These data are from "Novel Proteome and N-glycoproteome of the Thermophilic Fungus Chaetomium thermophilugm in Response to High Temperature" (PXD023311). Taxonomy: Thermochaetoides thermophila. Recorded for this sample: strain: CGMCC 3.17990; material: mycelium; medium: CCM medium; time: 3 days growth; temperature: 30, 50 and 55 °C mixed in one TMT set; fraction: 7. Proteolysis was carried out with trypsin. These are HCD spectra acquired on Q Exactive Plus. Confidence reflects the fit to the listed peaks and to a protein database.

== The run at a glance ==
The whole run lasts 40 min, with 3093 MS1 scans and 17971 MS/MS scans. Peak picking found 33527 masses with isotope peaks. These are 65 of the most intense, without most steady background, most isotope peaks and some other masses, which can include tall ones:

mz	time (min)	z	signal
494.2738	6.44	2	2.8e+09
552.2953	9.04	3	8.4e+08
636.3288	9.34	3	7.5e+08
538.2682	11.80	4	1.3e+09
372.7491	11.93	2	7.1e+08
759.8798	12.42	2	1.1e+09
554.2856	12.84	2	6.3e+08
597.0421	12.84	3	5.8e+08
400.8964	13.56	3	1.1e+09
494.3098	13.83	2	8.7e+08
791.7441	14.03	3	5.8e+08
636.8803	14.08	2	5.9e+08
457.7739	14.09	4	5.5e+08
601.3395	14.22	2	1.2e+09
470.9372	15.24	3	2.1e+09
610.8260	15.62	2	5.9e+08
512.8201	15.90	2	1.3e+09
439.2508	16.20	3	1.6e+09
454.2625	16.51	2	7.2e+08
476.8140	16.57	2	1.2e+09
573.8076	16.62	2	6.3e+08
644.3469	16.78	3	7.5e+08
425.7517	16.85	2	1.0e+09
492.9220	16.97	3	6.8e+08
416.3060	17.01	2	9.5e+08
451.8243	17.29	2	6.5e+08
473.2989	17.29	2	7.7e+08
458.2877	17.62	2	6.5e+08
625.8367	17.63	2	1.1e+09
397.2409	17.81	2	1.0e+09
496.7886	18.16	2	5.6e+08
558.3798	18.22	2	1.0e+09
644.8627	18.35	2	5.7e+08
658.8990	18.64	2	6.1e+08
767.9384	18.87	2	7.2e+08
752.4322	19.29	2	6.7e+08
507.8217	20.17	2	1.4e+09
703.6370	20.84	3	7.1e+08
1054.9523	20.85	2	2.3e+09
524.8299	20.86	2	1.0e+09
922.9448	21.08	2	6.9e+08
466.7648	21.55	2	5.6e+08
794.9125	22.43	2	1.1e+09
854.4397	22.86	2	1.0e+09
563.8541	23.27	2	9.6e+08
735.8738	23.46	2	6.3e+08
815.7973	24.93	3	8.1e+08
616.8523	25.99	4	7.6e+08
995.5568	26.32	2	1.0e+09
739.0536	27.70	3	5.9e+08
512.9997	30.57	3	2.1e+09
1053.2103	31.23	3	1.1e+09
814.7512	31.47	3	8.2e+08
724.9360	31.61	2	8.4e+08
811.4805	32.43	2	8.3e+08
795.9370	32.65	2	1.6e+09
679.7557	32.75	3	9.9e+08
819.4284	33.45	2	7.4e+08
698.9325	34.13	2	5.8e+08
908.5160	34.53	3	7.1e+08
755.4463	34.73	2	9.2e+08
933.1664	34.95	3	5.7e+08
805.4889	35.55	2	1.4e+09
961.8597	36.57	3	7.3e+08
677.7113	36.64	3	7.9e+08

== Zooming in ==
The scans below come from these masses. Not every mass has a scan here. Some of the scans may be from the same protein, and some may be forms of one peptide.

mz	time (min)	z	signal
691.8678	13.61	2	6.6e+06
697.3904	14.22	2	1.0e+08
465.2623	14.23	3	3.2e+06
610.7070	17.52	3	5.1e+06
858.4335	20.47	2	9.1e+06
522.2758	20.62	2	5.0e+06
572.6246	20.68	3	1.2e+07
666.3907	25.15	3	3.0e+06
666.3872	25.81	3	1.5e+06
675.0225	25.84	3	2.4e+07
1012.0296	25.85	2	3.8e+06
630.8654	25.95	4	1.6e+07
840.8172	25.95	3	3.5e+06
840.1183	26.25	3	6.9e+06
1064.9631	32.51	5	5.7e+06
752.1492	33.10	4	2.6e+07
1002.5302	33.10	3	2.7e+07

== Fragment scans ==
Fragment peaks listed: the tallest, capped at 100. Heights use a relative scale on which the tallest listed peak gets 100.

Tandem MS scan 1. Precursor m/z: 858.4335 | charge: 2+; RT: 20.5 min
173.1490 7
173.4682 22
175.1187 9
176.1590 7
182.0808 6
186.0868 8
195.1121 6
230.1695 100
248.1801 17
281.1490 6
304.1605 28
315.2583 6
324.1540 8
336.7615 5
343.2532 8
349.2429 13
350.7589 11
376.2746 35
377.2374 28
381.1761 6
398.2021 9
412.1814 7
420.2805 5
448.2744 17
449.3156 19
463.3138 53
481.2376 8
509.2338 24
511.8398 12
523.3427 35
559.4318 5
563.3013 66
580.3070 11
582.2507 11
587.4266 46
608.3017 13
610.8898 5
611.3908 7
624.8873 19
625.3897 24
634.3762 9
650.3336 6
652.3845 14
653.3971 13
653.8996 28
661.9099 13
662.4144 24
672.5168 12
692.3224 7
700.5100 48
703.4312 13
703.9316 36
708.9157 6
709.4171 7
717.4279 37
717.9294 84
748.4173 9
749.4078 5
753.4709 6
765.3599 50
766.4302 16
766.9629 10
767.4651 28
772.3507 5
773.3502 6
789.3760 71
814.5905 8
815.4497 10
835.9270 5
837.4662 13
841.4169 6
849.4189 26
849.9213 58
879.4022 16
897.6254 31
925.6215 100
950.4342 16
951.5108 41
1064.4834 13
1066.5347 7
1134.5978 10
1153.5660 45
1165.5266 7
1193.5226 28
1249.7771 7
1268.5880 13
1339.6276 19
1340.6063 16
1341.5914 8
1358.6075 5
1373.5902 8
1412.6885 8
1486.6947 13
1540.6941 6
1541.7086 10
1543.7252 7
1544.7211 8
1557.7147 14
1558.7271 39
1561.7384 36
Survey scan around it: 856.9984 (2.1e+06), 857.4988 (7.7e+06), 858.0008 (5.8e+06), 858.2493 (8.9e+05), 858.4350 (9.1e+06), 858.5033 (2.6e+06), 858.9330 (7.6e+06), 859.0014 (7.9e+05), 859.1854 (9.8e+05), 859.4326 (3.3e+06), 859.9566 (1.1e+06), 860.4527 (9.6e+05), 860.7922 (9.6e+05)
Fragment matches:
- whole tag, 230.17
- a1, 349.24
- y1, 376.27
- b1, 377.24
- a2, 420.28
- b2, 448.27
- y2, 523.34
- b3, 563.30
- y3-H2O, 634.38
- b4, 650.33
- y3, 652.38
- y4-H2O, 748.42
- y4-NH3, 749.41
- b5, 765.36
- y4, 766.43
- y5, 837.47
- p-NH3 2+, 849.92
- b6, 879.40
- b7, 950.43
- y6, 951.51
- b8, 1064.48
- y7, 1066.53
- y8, 1153.57
- a9, 1165.53
- b9, 1193.52
- y9, 1268.59
- y10, 1339.63
Leading candidate: [TMT6plex]-FAN[Deamidated]SDNANEFK[TMT6plex] (99%)
From: Ran-specific GTPase-activating protein 1-like protein (CTHT_0026550, G0S6K6, Chaetomium thermophilum)

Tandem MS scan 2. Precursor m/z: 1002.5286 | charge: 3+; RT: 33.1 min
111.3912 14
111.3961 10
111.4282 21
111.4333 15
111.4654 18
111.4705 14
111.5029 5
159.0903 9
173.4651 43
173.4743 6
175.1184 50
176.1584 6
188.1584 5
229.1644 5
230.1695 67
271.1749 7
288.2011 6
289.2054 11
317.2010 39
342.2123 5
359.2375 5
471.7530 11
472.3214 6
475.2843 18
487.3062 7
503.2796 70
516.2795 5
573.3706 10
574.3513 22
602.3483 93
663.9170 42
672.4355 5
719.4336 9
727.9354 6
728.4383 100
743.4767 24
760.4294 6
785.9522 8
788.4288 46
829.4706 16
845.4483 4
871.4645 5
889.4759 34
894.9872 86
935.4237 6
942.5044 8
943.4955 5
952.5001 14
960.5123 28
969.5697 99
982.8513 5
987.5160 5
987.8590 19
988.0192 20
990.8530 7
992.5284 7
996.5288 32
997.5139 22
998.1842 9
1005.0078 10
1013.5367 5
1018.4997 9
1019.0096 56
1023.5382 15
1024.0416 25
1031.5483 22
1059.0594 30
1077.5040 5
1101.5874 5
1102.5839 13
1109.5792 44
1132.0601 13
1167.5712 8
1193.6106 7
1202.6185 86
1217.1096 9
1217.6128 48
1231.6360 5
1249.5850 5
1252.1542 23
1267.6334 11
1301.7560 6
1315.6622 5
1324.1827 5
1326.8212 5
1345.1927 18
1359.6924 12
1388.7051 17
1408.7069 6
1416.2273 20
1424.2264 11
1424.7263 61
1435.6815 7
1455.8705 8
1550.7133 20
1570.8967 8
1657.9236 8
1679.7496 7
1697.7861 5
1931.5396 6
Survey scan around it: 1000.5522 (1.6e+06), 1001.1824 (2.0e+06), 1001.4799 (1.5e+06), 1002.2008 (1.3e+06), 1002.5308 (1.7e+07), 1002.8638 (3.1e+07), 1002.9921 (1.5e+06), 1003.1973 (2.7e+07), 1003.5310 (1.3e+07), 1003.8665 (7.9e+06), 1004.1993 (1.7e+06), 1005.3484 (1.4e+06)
Fragment matches:
- Imm-W, 159.09
- y1, 175.12
- whole tag, 230.17
- y2-NH3, 271.17
- y2, 288.20
- a1, 289.21
- b1, 317.20
- y3-NH3, 342.21
- y3, 359.24
- y4, 472.32
- a2, 475.28
- internal-EK[TMT6plex], 487.31
- b2, 503.28
- y5, 573.37
- a3, 574.35
- b3, 602.35
- y10 2+, 663.92
- y6, 672.44
- y11-H2O 2+, 719.43
- y11 2+, 728.44
- y7, 743.48
- a4, 760.43
- y12 2+, 785.95
- b4, 788.43
- y13 2+, 829.47
- b5-H2O, 871.46
- b5, 889.48
- y14 2+, 894.99
- b6-H2O, 942.50
- y15-H2O 2+, 943.50
- y15 2+, 952.50
- b6, 960.51
- y9, 969.57
- y16 2+, 988.02
- p-H2O 3+, 996.53
- b7-H2O, 1013.54
- b14 2+, 1019.01
- y17 2+, 1023.54
- y17 2+ isotope, 1024.04
- b7, 1031.55
- y18 2+, 1059.06
- b8, 1102.58
- y19 2+, 1109.58
- b16 2+, 1132.06
- b17 2+, 1167.57
- y20-H2O 2+, 1193.61
- y20 2+, 1202.62
- b18 2+, 1217.11
- b9, 1217.61
- y21 2+, 1252.15
- b19 2+, 1267.63
- b20-NH3 2+, 1315.66
- b20 2+, 1324.18
- y10, 1326.82
- y22 2+, 1345.19
- b21 2+, 1359.69
- b22 2+, 1416.23
- b11, 1435.68
- y11, 1455.87
- b12, 1550.71
- y12, 1570.90
- y13, 1657.92
- b13, 1679.75
Leading candidate: [TMT6plex]-SWVWTAAADMSDEK[TMT6plex]PEAVTLAIR (99%)
From: Ran-specific GTPase-activating protein 1-like protein (CTHT_0026550, G0S6K6, Chaetomium thermophilum)

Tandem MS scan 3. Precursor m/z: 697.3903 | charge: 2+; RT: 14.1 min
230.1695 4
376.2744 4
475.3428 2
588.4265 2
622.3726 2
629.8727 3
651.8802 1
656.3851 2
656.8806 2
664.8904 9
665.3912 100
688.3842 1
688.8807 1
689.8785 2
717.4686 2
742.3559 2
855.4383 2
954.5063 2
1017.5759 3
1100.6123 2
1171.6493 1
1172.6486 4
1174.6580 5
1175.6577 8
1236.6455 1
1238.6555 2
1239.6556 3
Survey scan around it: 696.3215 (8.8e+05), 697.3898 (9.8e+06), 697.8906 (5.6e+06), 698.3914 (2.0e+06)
Fragment matches:
- whole tag, 230.17
- y1, 376.27
- y2, 475.34
- y3, 588.43
- p-CH4SO 2+, 665.39
- p-H2O 2+, 688.38
- p-NH3 2+, 688.88
- y4, 717.47
- b5-CH4SO, 742.36
- b6-CH4SO, 855.44
- b7-CH4SO, 954.51
- y7, 1017.58
Leading candidate: [TMT6plex]-M[Oxidation]GNEELVK[TMT6plex] (90%)
From: UDP-galactopyranose mutase-like protein (CTHT_0002740, G0RZF1, Chaetomium thermophilum)

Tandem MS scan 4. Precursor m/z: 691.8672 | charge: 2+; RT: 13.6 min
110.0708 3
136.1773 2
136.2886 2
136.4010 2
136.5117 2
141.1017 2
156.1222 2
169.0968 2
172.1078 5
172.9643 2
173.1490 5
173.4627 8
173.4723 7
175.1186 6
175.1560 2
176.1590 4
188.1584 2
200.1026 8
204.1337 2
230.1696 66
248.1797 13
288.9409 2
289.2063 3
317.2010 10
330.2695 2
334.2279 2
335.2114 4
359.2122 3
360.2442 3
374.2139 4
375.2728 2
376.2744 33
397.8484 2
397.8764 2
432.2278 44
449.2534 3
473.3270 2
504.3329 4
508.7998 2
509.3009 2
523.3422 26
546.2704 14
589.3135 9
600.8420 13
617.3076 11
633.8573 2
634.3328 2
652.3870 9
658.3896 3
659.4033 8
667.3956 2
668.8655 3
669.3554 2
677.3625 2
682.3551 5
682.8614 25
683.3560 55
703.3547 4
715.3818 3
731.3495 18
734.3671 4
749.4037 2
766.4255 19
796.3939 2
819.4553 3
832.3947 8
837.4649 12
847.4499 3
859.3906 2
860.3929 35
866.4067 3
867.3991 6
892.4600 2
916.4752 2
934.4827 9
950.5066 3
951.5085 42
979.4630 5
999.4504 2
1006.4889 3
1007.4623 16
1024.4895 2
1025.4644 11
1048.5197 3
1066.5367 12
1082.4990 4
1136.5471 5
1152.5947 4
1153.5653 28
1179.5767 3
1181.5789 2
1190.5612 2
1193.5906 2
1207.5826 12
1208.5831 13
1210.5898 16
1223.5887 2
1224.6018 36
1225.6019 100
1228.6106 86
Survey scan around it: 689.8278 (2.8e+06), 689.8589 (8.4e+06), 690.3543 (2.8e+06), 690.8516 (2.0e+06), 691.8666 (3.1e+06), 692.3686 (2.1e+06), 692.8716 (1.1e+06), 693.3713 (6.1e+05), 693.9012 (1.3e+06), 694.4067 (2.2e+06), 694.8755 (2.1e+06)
Relative to scan 1, this peptide measures about 333.13 Da lighter. Recurring here: that scan's y1, y2, y3, y4, y5, y6 and y7. Moved by the same mass: that scan's b4 to 317.20 (b1 here), b5 to 432.23 (b2 here), b6 to 546.27 (b3 here), b7 to 617.31 (b4 here), b8 to 731.35 (b5 here).
Fragment matches:
- whole tag, 230.17
- a1, 289.21
- b1, 317.20
- y1, 376.27
- b2, 432.23
- y2, 523.34
- b3, 546.27
- a4, 589.31
- b4, 617.31
- y3, 652.39
- p-H2O 2+, 682.86
- p-NH3 2+, 683.36
- a5, 703.35
- b5, 731.35
- y4-NH3, 749.40
- y4, 766.43
- y5-H2O, 819.46
- a6, 832.39
- y5, 837.46
- b6, 860.39
- y6-NH3, 934.48
- y6, 951.51
- a7, 979.46
- b7, 1007.46
- y7-H2O, 1048.52
- y7, 1066.54
Leading candidate: [TMT6plex]-SDNANEFK[TMT6plex] (99%)
From: Ran-specific GTPase-activating protein 1-like protein (CTHT_0026550, G0S6K6, Chaetomium thermophilum)

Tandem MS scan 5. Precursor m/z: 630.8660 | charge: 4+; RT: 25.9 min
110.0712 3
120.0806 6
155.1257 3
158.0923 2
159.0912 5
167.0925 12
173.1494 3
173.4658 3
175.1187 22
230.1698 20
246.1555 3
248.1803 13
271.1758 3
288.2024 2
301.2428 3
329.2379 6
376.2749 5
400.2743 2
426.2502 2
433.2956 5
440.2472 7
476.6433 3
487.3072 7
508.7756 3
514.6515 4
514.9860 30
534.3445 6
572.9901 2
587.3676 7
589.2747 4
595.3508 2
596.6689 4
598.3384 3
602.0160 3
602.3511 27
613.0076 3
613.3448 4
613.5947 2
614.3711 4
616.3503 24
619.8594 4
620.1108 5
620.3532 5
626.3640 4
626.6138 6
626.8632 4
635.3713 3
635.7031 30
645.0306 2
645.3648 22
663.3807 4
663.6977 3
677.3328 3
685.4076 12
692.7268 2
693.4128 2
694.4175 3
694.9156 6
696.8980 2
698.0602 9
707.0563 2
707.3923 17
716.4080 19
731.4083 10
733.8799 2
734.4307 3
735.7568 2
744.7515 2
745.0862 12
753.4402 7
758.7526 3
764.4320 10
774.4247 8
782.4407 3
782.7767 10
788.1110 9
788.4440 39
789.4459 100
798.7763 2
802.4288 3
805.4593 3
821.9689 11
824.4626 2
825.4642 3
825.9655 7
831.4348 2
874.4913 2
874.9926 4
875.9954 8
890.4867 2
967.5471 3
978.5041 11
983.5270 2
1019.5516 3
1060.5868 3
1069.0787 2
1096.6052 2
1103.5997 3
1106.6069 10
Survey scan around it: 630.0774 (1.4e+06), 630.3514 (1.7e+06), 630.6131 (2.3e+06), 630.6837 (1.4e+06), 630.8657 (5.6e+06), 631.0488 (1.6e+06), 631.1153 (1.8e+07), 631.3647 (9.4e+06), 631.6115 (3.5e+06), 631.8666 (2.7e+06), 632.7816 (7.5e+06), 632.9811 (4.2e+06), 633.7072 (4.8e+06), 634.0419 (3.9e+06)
Fragment matches:
- Imm-F, 120.08
- y1-NH3, 158.09
- Imm-W, 159.09
- y1, 175.12
- whole tag, 230.17
- y2-NH3, 271.18
- y2, 288.20
- a1, 301.24
- b1, 329.24
- b2, 400.27
- b7 3+, 476.64
- b5 2+, 487.31
- b8 3+, 514.99
- y4, 587.37
- b4-H2O, 598.34
- b10 3+, 602.35
- b4, 616.35
- p-H2O 4+, 626.36
- p-NH3 4+, 626.61
- p-NH3 4+ isotope, 626.86
- y11 3+, 635.70
- b11 3+, 645.36
- b12 3+, 707.39
- y5, 716.41
- y14 3+, 731.41
- b13 3+, 745.09
- y10 2+, 774.42
- b14 3+, 782.78
- y6, 831.43
- b11 2+, 967.55
- y7, 978.50
- b12 2+, 1060.59
- y14 2+, 1096.61
Leading candidate: [TMT6plex]-VATDK[TMT6plex]PK[TMT6plex]DFDEWILR (99%)
From: UDP-galactopyranose mutase-like protein (CTHT_0002740, G0RZF1, Chaetomium thermophilum)

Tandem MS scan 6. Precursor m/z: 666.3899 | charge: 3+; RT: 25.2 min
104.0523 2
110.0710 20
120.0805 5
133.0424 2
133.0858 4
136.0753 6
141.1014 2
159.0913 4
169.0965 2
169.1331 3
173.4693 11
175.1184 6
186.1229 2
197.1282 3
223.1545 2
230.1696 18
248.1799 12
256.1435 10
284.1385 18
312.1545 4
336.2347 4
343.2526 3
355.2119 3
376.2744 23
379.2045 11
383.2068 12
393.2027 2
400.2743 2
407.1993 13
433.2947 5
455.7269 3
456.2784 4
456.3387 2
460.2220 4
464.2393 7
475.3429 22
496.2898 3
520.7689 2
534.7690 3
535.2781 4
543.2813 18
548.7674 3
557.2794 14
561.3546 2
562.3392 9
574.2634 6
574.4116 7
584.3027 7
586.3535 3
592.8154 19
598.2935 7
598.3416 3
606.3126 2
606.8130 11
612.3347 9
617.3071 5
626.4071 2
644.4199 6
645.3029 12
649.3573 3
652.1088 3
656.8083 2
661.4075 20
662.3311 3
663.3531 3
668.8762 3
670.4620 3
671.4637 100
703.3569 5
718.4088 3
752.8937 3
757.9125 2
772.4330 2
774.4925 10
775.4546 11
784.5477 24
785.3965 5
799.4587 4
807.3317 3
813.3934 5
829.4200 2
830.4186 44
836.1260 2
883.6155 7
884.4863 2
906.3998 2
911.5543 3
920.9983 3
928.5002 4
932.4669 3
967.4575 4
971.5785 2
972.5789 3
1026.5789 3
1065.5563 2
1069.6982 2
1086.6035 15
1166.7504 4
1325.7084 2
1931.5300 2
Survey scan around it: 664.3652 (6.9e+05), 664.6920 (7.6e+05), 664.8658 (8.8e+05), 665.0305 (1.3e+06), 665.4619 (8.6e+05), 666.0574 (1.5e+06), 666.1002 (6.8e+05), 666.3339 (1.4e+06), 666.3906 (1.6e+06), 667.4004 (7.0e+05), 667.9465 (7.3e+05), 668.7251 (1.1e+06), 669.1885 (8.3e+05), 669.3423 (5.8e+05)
Fragment matches:
- Imm-M, 104.05
- Imm-H, 110.07
- whole tag, 230.17
- internal-PVD, 312.15
- b1, 343.25
- y1, 376.27
- y5 2+, 456.28
- b2, 456.34
- y2, 562.34
- b9 2+, 612.33
- b4-H2O, 626.41
- b4, 644.42
- y3, 661.41
- b10 2+, 668.88
- b11 2+, 718.41
- y4, 774.49
- b5, 775.45
- y5, 911.55
- b7, 971.58
- b7 isotope, 972.58
- y6, 1026.58
- b8, 1086.60
Leading candidate: [TMT6plex]-LISTMPVDHLVE[Carbamidomethyl]K[TMT6plex] (90%)
From: UDP-galactopyranose mutase-like protein (CTHT_0002740, G0RZF1, Chaetomium thermophilum)

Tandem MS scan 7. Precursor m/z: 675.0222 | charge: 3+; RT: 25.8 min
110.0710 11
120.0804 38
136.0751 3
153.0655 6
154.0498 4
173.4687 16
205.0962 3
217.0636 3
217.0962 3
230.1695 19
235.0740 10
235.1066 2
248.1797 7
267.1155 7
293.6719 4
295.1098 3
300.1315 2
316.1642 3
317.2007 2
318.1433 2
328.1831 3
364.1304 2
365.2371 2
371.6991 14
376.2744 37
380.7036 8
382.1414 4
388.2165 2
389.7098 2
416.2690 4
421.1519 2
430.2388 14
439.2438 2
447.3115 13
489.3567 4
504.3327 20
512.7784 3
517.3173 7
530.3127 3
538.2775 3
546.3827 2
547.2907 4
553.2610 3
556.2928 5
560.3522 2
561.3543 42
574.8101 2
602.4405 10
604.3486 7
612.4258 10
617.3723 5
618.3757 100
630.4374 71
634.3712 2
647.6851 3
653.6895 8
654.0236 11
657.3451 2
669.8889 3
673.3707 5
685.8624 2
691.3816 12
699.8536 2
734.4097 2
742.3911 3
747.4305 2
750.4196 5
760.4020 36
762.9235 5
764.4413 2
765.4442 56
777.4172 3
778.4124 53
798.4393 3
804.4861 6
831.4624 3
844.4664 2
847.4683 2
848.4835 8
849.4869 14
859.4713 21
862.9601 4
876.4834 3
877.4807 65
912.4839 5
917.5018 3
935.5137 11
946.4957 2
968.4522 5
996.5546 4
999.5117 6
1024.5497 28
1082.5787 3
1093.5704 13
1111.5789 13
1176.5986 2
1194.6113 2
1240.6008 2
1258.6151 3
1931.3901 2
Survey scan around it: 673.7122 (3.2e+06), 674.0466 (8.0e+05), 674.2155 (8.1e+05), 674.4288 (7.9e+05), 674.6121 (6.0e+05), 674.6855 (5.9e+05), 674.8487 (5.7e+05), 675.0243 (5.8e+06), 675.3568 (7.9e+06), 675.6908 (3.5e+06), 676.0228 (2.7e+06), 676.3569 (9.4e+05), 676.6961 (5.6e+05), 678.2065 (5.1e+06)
Fragment matches:
- Imm-F, 120.08
- internal-FG, 205.10
- internal-SM[Oxidation]-H2O, 217.06
- internal-FS-H2O, 217.10
- whole tag, 230.17
- internal-SM[Oxidation], 235.07
- internal-FS, 235.11
- internal-M[Oxidation]F-CO, 267.12
- internal-M[Oxidation]F, 295.11
- b1, 317.20
- internal-FSM[Oxidation]-H2O, 364.13
- y1, 376.27
- internal-FSM[Oxidation], 382.14
- b2, 416.27
- y2, 447.31
- y3, 504.33
- b3, 517.32
- y4, 561.35
- b4, 604.35
- y5, 618.38
- p-CH4SO 3+, 653.69
- p-CH4SO 3+ isotope, 654.02
- b5-H2O, 673.37
- b5, 691.38
- a6, 750.42
- b6-H2O, 760.40
- y6, 765.44
- b6, 778.41
- y7-CH4SO, 848.48
- a7, 849.49
- b7-H2O, 859.47
- b7, 877.48
- y7, 912.48
- y8-CH4SO, 935.51
- a8, 996.55
- y8, 999.51
- b8, 1024.55
- y9-CH4SO, 1082.58
- b9-H2O, 1093.57
- b9, 1111.58
- b10-CH4SO, 1194.61
- b10-H2O, 1240.60
- b10, 1258.62
Leading candidate: [TMT6plex]-SVTSSSVFSM[Oxidation]FGGGAK[TMT6plex] (99%)
From: Ran-specific GTPase-activating protein 1-like protein (CTHT_0026550, G0S6K6, Chaetomium thermophilum)

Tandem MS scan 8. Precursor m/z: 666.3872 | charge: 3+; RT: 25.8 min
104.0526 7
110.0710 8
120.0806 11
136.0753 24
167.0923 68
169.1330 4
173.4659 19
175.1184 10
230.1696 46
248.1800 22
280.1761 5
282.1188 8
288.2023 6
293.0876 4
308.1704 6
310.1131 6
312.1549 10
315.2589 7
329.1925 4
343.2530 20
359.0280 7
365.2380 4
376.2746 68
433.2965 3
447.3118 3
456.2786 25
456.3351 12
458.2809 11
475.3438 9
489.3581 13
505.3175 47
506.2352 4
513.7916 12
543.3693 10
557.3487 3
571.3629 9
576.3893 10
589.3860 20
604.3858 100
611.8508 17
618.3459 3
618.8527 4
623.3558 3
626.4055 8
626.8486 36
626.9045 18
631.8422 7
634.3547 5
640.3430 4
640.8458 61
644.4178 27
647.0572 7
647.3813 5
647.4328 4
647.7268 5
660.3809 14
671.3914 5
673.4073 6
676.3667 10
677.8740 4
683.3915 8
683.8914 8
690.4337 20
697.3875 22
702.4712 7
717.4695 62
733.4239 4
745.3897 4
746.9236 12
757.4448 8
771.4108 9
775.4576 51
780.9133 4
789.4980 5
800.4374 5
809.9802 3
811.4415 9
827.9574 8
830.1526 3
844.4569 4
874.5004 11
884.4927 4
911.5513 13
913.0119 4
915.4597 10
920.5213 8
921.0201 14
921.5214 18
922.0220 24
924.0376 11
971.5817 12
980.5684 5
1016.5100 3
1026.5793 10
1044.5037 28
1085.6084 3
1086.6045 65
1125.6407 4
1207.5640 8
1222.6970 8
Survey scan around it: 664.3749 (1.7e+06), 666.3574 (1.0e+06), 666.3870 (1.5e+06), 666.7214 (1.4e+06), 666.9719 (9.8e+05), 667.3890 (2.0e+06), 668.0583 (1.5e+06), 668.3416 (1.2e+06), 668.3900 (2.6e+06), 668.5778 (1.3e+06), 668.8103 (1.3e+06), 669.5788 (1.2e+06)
Same precursor as scan 6. A modification may sit on another residue here, which would move the fragments between the two sites. The peaks in common include scan 6's b4, b5, b7, b8, y1, y5, y5 2+ and y6.
Fragment matches:
- Imm-M, 104.05
- Imm-H, 110.07
- whole tag, 230.17
- internal-H[Carbamidomethyl]L-CO, 280.18
- internal-DH[Carbamidomethyl]-CO, 282.12
- internal-H[Carbamidomethyl]L, 308.17
- internal-DH[Carbamidomethyl], 310.11
- internal-PVD, 312.15
- a1, 315.26
- b1, 343.25
- y1, 376.27
- y5 2+, 456.28
- b2, 456.34
- y2, 505.32
- internal-PVDH[Carbamidomethyl], 506.24
- y6 2+, 513.79
- b3, 543.37
- y3, 604.39
- y8 2+, 611.85
- b4-H2O, 626.41
- b9-H2O 2+, 631.84
- b9 2+, 640.85
- b4, 644.42
- p-H2O 3+, 660.38
- b10 2+, 697.39
- y4, 717.47
- b11 2+, 746.92
- b5-H2O, 757.44
- y11 2+, 771.41
- b5, 775.46
- b12 2+, 811.44
- y12 2+, 827.96
- y5, 911.55
- b7, 971.58
- y6, 1026.58
- b8, 1086.60
- y7, 1125.64
- y8, 1222.70
Leading candidate: [TMT6plex]-LISTMPVDH[Carbamidomethyl]LVEK[TMT6plex] (90%)
From: UDP-galactopyranose mutase-like protein (CTHT_0002740, G0RZF1, Chaetomium thermophilum)

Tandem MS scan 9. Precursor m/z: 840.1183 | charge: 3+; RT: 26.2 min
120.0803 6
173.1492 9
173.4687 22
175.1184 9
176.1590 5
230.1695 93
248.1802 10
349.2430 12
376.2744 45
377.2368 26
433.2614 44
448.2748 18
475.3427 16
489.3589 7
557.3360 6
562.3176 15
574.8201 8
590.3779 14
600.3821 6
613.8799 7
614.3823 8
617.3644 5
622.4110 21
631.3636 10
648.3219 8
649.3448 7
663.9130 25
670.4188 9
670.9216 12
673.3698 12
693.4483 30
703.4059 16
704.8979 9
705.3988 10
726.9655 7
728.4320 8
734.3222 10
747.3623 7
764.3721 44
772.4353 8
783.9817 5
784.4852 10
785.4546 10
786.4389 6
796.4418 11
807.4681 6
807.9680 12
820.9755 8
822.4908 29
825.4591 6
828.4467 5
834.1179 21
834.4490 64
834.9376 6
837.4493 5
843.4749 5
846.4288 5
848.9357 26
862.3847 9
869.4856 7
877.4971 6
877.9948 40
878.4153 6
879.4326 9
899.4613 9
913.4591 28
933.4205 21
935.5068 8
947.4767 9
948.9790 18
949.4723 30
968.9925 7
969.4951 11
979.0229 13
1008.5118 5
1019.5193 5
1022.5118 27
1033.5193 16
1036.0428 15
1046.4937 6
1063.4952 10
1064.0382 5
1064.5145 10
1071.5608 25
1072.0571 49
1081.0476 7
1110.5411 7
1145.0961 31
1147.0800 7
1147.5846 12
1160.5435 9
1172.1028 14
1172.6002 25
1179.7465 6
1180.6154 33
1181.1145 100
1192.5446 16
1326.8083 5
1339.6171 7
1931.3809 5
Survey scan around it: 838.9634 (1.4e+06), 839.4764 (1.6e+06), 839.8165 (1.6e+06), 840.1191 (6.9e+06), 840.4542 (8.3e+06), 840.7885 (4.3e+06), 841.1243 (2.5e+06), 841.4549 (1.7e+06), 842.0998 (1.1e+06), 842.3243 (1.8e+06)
Compared with scan 1, the neutral mass is about 802.48 Da heavier. The peaks in common include scan 1's b1, b2 and y1.
Fragment matches:
- Imm-F, 120.08
- whole tag, 230.17
- a1, 349.24
- y1, 376.27
- b1, 377.24
- b2, 448.27
- y2, 475.34
- b3, 562.32
- y6 2+, 590.38
- y3, 622.41
- b4, 649.34
- y7 2+, 663.91
- y4, 693.45
- y8 2+, 728.43
- b5, 764.37
- y9 2+, 785.45
- y10 2+, 820.98
- y5, 822.49
- p-H2O 3+, 834.12
- p-NH3 3+, 834.45
- b11 2+, 848.94
- y11-NH3 2+, 869.49
- y11 2+, 877.99
- b6, 878.42
- b12 2+, 913.46
- y12 2+, 935.51
- b13 2+, 948.98
- b13 2+ isotope, 949.47
- y13 2+, 979.02
- b14 2+, 1022.51
- y14 2+, 1036.04
- b8, 1063.50
- y15 2+, 1071.56
- y15 2+ isotope, 1072.06
- y6, 1179.75
- b9, 1192.54
- y7, 1326.81
- b10, 1339.62
Leading candidate: [TMT6plex]-FANSDNANEFK[TMT6plex]EAFVK[TMT6plex] (99%)
From: Ran-specific GTPase-activating protein 1-like protein (CTHT_0026550, G0S6K6, Chaetomium thermophilum)

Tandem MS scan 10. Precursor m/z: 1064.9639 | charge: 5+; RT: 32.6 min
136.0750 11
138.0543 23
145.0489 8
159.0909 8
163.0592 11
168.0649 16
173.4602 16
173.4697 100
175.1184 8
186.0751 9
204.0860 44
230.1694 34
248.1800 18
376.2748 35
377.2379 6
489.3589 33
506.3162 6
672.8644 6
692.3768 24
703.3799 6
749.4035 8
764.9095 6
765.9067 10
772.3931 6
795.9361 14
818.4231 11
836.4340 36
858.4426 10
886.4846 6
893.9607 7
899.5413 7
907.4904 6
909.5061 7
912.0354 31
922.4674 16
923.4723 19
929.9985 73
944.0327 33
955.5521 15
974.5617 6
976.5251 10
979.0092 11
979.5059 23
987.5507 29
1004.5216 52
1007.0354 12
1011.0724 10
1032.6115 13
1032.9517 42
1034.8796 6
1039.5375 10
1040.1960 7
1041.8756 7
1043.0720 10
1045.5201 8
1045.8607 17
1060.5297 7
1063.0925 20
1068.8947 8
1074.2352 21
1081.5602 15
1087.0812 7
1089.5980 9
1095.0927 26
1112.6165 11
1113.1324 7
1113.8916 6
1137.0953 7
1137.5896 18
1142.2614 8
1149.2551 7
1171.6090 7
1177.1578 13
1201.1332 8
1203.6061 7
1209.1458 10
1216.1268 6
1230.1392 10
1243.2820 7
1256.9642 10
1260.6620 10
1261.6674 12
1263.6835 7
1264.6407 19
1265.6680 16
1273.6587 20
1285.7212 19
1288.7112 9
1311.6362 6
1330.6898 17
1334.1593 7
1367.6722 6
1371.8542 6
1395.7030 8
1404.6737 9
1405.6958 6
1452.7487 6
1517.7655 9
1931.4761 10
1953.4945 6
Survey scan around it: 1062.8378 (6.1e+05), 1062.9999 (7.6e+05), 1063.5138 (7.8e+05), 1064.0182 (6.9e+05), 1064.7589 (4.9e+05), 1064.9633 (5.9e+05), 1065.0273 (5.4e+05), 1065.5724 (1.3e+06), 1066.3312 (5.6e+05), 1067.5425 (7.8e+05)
Fragment matches:
- Imm-Y, 136.08
- Imm-W, 159.09
- whole tag, 230.17
- y1, 376.27
- y2, 489.36
- b2, 506.32
- b4, 692.38
- b5, 749.40
- b6-H2O, 818.42
- b6, 836.43
- y12-CH4SO 2+, 912.04
- b14 2+, 930.00
- y12 2+, 944.03
- y13-CH4SO 2+, 955.55
- y6, 974.56
- a8, 976.53
- y13 2+, 987.55
- b8, 1004.52
- b16 2+, 1007.04
- y14-NH3 2+, 1043.07
- y15-CH4SO 2+, 1063.09
- y7, 1089.60
- y15 2+, 1095.09
- b18 2+, 1137.10
- b18 2+ isotope, 1137.59
- y17-CH4SO 2+, 1177.16
- y17 2+, 1209.15
- b19 2+, 1230.14
- b20-H2O 2+, 1264.64
- b20 2+, 1273.66
- y9, 1285.72
- b22 2+, 1395.70
- b12, 1404.67
Leading candidate: [TMT6plex]-YLADGSPAPSSEPK[TMT6plex]PGPYWSIMLEVSQSPM[Oxidation]K[TMT6plex]PVDEENILK[TMT6plex] with an M+1 precursor (98%)
From: UDP-galactopyranose mutase-like protein (CTHT_0002740, G0RZF1, Chaetomium thermophilum)

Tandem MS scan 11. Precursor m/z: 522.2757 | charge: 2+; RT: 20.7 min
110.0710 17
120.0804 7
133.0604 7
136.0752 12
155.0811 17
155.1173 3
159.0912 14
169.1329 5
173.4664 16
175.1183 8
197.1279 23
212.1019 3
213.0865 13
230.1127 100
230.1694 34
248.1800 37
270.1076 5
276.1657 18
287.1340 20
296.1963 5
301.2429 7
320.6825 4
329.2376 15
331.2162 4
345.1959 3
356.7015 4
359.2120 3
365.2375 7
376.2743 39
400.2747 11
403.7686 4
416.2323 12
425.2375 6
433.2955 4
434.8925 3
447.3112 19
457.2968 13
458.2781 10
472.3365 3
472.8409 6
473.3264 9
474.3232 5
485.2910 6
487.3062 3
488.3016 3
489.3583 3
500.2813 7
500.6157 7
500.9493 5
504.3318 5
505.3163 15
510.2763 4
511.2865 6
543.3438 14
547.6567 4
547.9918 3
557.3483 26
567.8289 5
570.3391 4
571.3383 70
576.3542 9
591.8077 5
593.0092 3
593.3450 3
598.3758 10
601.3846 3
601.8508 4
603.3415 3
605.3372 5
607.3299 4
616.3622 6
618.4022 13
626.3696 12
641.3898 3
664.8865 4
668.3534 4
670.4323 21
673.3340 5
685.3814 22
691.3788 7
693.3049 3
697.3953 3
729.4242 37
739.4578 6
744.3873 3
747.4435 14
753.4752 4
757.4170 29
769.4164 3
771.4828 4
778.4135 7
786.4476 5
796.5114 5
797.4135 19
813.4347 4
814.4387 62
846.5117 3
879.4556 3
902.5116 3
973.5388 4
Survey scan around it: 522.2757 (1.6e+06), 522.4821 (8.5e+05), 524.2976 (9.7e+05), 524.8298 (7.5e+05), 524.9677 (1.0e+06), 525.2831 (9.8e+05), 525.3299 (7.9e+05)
Fragment matches:
- y1, 133.06
- Imm-W, 159.09
- y2-H2O, 212.10
- y2-NH3, 213.09
- y2, 230.11
- whole tag, 230.17
- y3-NH3, 270.11
- y3, 287.13
- a1, 301.24
- b1, 329.24
- b2, 400.27
- b3, 457.30
- a4, 543.34
- b4, 571.34
- a5, 729.42
- b5, 757.42
- a6, 786.45
- b6-NH3, 797.41
- b6, 814.44
Leading candidate: [TMT6plex]-VAGNWGPN (99%)
From: UDP-galactopyranose mutase-like protein (CTHT_0002740, G0RZF1, Chaetomium thermophilum)

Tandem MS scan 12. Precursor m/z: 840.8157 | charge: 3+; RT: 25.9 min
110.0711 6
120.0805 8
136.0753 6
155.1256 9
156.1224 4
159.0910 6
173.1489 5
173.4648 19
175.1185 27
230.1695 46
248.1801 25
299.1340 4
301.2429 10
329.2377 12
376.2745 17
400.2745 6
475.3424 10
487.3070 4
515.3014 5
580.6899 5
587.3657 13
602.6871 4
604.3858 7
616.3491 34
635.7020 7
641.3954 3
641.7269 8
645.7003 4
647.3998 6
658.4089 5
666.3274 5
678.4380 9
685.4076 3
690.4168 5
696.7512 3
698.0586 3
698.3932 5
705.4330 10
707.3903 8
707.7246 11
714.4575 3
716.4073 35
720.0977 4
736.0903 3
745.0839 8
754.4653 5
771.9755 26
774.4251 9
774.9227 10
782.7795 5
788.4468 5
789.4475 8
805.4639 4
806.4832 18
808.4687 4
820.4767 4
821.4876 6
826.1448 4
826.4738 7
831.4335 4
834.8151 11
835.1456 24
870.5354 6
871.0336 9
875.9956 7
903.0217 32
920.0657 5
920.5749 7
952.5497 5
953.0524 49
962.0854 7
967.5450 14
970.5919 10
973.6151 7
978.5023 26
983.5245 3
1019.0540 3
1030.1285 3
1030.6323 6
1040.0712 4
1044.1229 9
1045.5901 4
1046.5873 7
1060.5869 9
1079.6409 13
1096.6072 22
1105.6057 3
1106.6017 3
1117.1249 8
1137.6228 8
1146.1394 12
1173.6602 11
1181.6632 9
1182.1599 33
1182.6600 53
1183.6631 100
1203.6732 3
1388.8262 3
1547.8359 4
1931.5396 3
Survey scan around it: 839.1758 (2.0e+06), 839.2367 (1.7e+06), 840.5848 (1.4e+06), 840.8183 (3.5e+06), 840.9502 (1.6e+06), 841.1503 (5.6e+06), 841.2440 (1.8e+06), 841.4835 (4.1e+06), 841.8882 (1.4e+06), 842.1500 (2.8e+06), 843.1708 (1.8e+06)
Same neutral mass as scan 5, at another charge and at about the same time. Recurring here: that scan's b12 2+, y1, y4, y5, y6, y7, y10 2+ and y14 2+.
Fragment matches:
- Imm-F, 120.08
- Imm-W, 159.09
- y1, 175.12
- whole tag, 230.17
- a1, 301.24
- b1, 329.24
- b2, 400.27
- b5 2+, 487.31
- y4, 587.37
- b4, 616.35
- y5-H2O, 698.39
- y13 3+, 707.72
- b7 2+, 714.46
- y5, 716.41
- b8 2+, 771.98
- y10 2+, 774.43
- y10 2+ isotope, 774.92
- y6, 831.43
- p-H2O 3+, 834.82
- p-NH3 3+, 835.15
- b10 2+, 903.02
- y11 2+, 953.05
- b11 2+, 967.55
- b5, 973.62
- y7, 978.50
- b12 2+, 1060.59
- y14 2+, 1096.61
- b13 2+, 1117.12
- b14 2+, 1173.66
- y10, 1547.84
Leading candidate: [TMT6plex]-VATDK[TMT6plex]PK[TMT6plex]DFDEWILR (99%)
From: UDP-galactopyranose mutase-like protein (CTHT_0002740, G0RZF1, Chaetomium thermophilum)

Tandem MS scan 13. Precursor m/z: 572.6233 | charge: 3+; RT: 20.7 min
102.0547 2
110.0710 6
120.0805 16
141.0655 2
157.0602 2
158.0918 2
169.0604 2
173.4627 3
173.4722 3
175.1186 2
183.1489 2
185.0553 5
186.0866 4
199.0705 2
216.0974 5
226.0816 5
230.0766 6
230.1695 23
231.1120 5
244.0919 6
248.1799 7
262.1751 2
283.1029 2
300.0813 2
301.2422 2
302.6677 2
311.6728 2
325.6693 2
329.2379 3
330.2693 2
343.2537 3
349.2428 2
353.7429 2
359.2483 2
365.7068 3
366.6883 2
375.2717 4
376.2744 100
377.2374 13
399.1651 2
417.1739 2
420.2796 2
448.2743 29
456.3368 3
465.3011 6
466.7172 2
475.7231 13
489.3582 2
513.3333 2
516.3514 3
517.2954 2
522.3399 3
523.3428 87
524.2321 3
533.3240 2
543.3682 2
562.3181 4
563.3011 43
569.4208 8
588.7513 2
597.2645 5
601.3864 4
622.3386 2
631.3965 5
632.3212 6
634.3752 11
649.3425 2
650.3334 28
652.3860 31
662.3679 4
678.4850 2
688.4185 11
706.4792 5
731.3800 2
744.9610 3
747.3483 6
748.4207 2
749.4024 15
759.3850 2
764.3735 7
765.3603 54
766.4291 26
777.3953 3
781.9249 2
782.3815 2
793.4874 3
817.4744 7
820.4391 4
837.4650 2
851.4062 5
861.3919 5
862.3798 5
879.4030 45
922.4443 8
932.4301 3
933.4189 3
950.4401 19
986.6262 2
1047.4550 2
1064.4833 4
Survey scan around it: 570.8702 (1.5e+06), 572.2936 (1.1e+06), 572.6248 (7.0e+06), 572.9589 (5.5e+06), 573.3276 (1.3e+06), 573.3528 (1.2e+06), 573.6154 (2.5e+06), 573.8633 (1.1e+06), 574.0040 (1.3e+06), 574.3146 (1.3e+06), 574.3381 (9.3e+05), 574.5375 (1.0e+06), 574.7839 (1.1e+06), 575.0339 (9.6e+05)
Same neutral mass as scan 1, in a different charge state and at about the same time. Recurring here: that scan's b6, b7, b8, y1, y2, y3, y4 and y5.
Fragment matches:
- Imm-E, 102.05
- Imm-F, 120.08
- internal-NA-CO, 158.09
- internal-NA, 186.09
- internal-NE-CO, 216.10
- internal-NE-H2O, 226.08
- internal-DN, 230.08
- whole tag, 230.17
- internal-NE, 244.09
- y2 2+, 262.18
- a1, 349.24
- y1-NH3, 359.25
- y1, 376.27
- b1, 377.24
- a2, 420.28
- b2, 448.27
- y2, 523.34
- b3, 563.30
- a4, 622.34
- b4-H2O, 632.32
- y3-H2O, 634.38
- b4, 650.33
- y3, 652.39
- b5-H2O, 747.35
- y4-H2O, 748.42
- y4-NH3, 749.40
- b5, 765.36
- y4, 766.43
- y5-NH3, 820.44
- y5, 837.47
- a6, 851.41
- b6-H2O, 861.39
- b6-NH3, 862.38
- b6, 879.40
- a7, 922.44
- b7-H2O, 932.43
- b7-NH3, 933.42
- b7, 950.44
- b8-NH3, 1047.46
- b8, 1064.48
Leading candidate: [TMT6plex]-FAN[Deamidated]SDNANEFK[TMT6plex] (99%)
From: Ran-specific GTPase-activating protein 1-like protein (CTHT_0026550, G0S6K6, Chaetomium thermophilum)

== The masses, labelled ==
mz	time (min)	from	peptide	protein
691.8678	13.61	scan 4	[TMT6plex]-SDNANEFK[TMT6plex]	Ran-specific GTPase-activating protein 1-like protein (G0S6K6)
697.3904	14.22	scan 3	[TMT6plex]-M[Oxidation]GNEELVK[TMT6plex]	UDP-galactopyranose mutase-like protein (G0RZF1)
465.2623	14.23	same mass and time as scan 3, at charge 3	[TMT6plex]-M[Oxidation]GNEELVK[TMT6plex]	UDP-galactopyranose mutase-like protein (G0RZF1)
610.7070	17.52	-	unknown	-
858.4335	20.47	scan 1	[TMT6plex]-FAN[Deamidated]SDNANEFK[TMT6plex]	Ran-specific GTPase-activating protein 1-like protein (G0S6K6)
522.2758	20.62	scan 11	[TMT6plex]-VAGNWGPN	UDP-galactopyranose mutase-like protein (G0RZF1)
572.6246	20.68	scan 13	[TMT6plex]-FAN[Deamidated]SDNANEFK[TMT6plex]	Ran-specific GTPase-activating protein 1-like protein (G0S6K6)
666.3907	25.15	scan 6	[TMT6plex]-LISTMPVDHLVE[Carbamidomethyl]K[TMT6plex]	UDP-galactopyranose mutase-like protein (G0RZF1)
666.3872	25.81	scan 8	[TMT6plex]-LISTMPVDH[Carbamidomethyl]LVEK[TMT6plex]	UDP-galactopyranose mutase-like protein (G0RZF1)
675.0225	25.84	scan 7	[TMT6plex]-SVTSSSVFSM[Oxidation]FGGGAK[TMT6plex]	Ran-specific GTPase-activating protein 1-like protein (G0S6K6)
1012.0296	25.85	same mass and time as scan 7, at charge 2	[TMT6plex]-SVTSSSVFSM[Oxidation]FGGGAK[TMT6plex]	Ran-specific GTPase-activating protein 1-like protein (G0S6K6)
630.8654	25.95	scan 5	[TMT6plex]-VATDK[TMT6plex]PK[TMT6plex]DFDEWILR	UDP-galactopyranose mutase-like protein (G0RZF1)
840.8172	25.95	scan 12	[TMT6plex]-VATDK[TMT6plex]PK[TMT6plex]DFDEWILR	UDP-galactopyranose mutase-like protein (G0RZF1)
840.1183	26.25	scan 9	[TMT6plex]-FANSDNANEFK[TMT6plex]EAFVK[TMT6plex]	Ran-specific GTPase-activating protein 1-like protein (G0S6K6)
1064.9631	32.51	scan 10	[TMT6plex]-YLADGSPAPSSEPK[TMT6plex]PGPYWSIMLEVSQSPM[Oxidation]K[TMT6plex]PVDEENILK[TMT6plex] with an M+1 precursor	UDP-galactopyranose mutase-like protein (G0RZF1)
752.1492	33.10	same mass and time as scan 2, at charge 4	[TMT6plex]-SWVWTAAADMSDEK[TMT6plex]PEAVTLAIR	Ran-specific GTPase-activating protein 1-like protein (G0S6K6)
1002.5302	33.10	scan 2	[TMT6plex]-SWVWTAAADMSDEK[TMT6plex]PEAVTLAIR	Ran-specific GTPase-activating protein 1-like protein (G0S6K6)

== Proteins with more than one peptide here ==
- Scans 1, 2, 4, 7, 9 and 13: 5 peptides of Ran-specific GTPase-activating protein 1-like protein (CTHT_0026550, G0S6K6, Chaetomium thermophilum). These scans cover residues 15-30 and 170-208 of its 240 residues.
- Scans 3, 5, 6, 8, 10, 11 and 12: 5 peptides of UDP-galactopyranose mutase-like protein (CTHT_0002740, G0RZF1, Chaetomium thermophilum). These scans cover residues 132-146, 198-205, 263-283 and 348-387 of its 515 residues.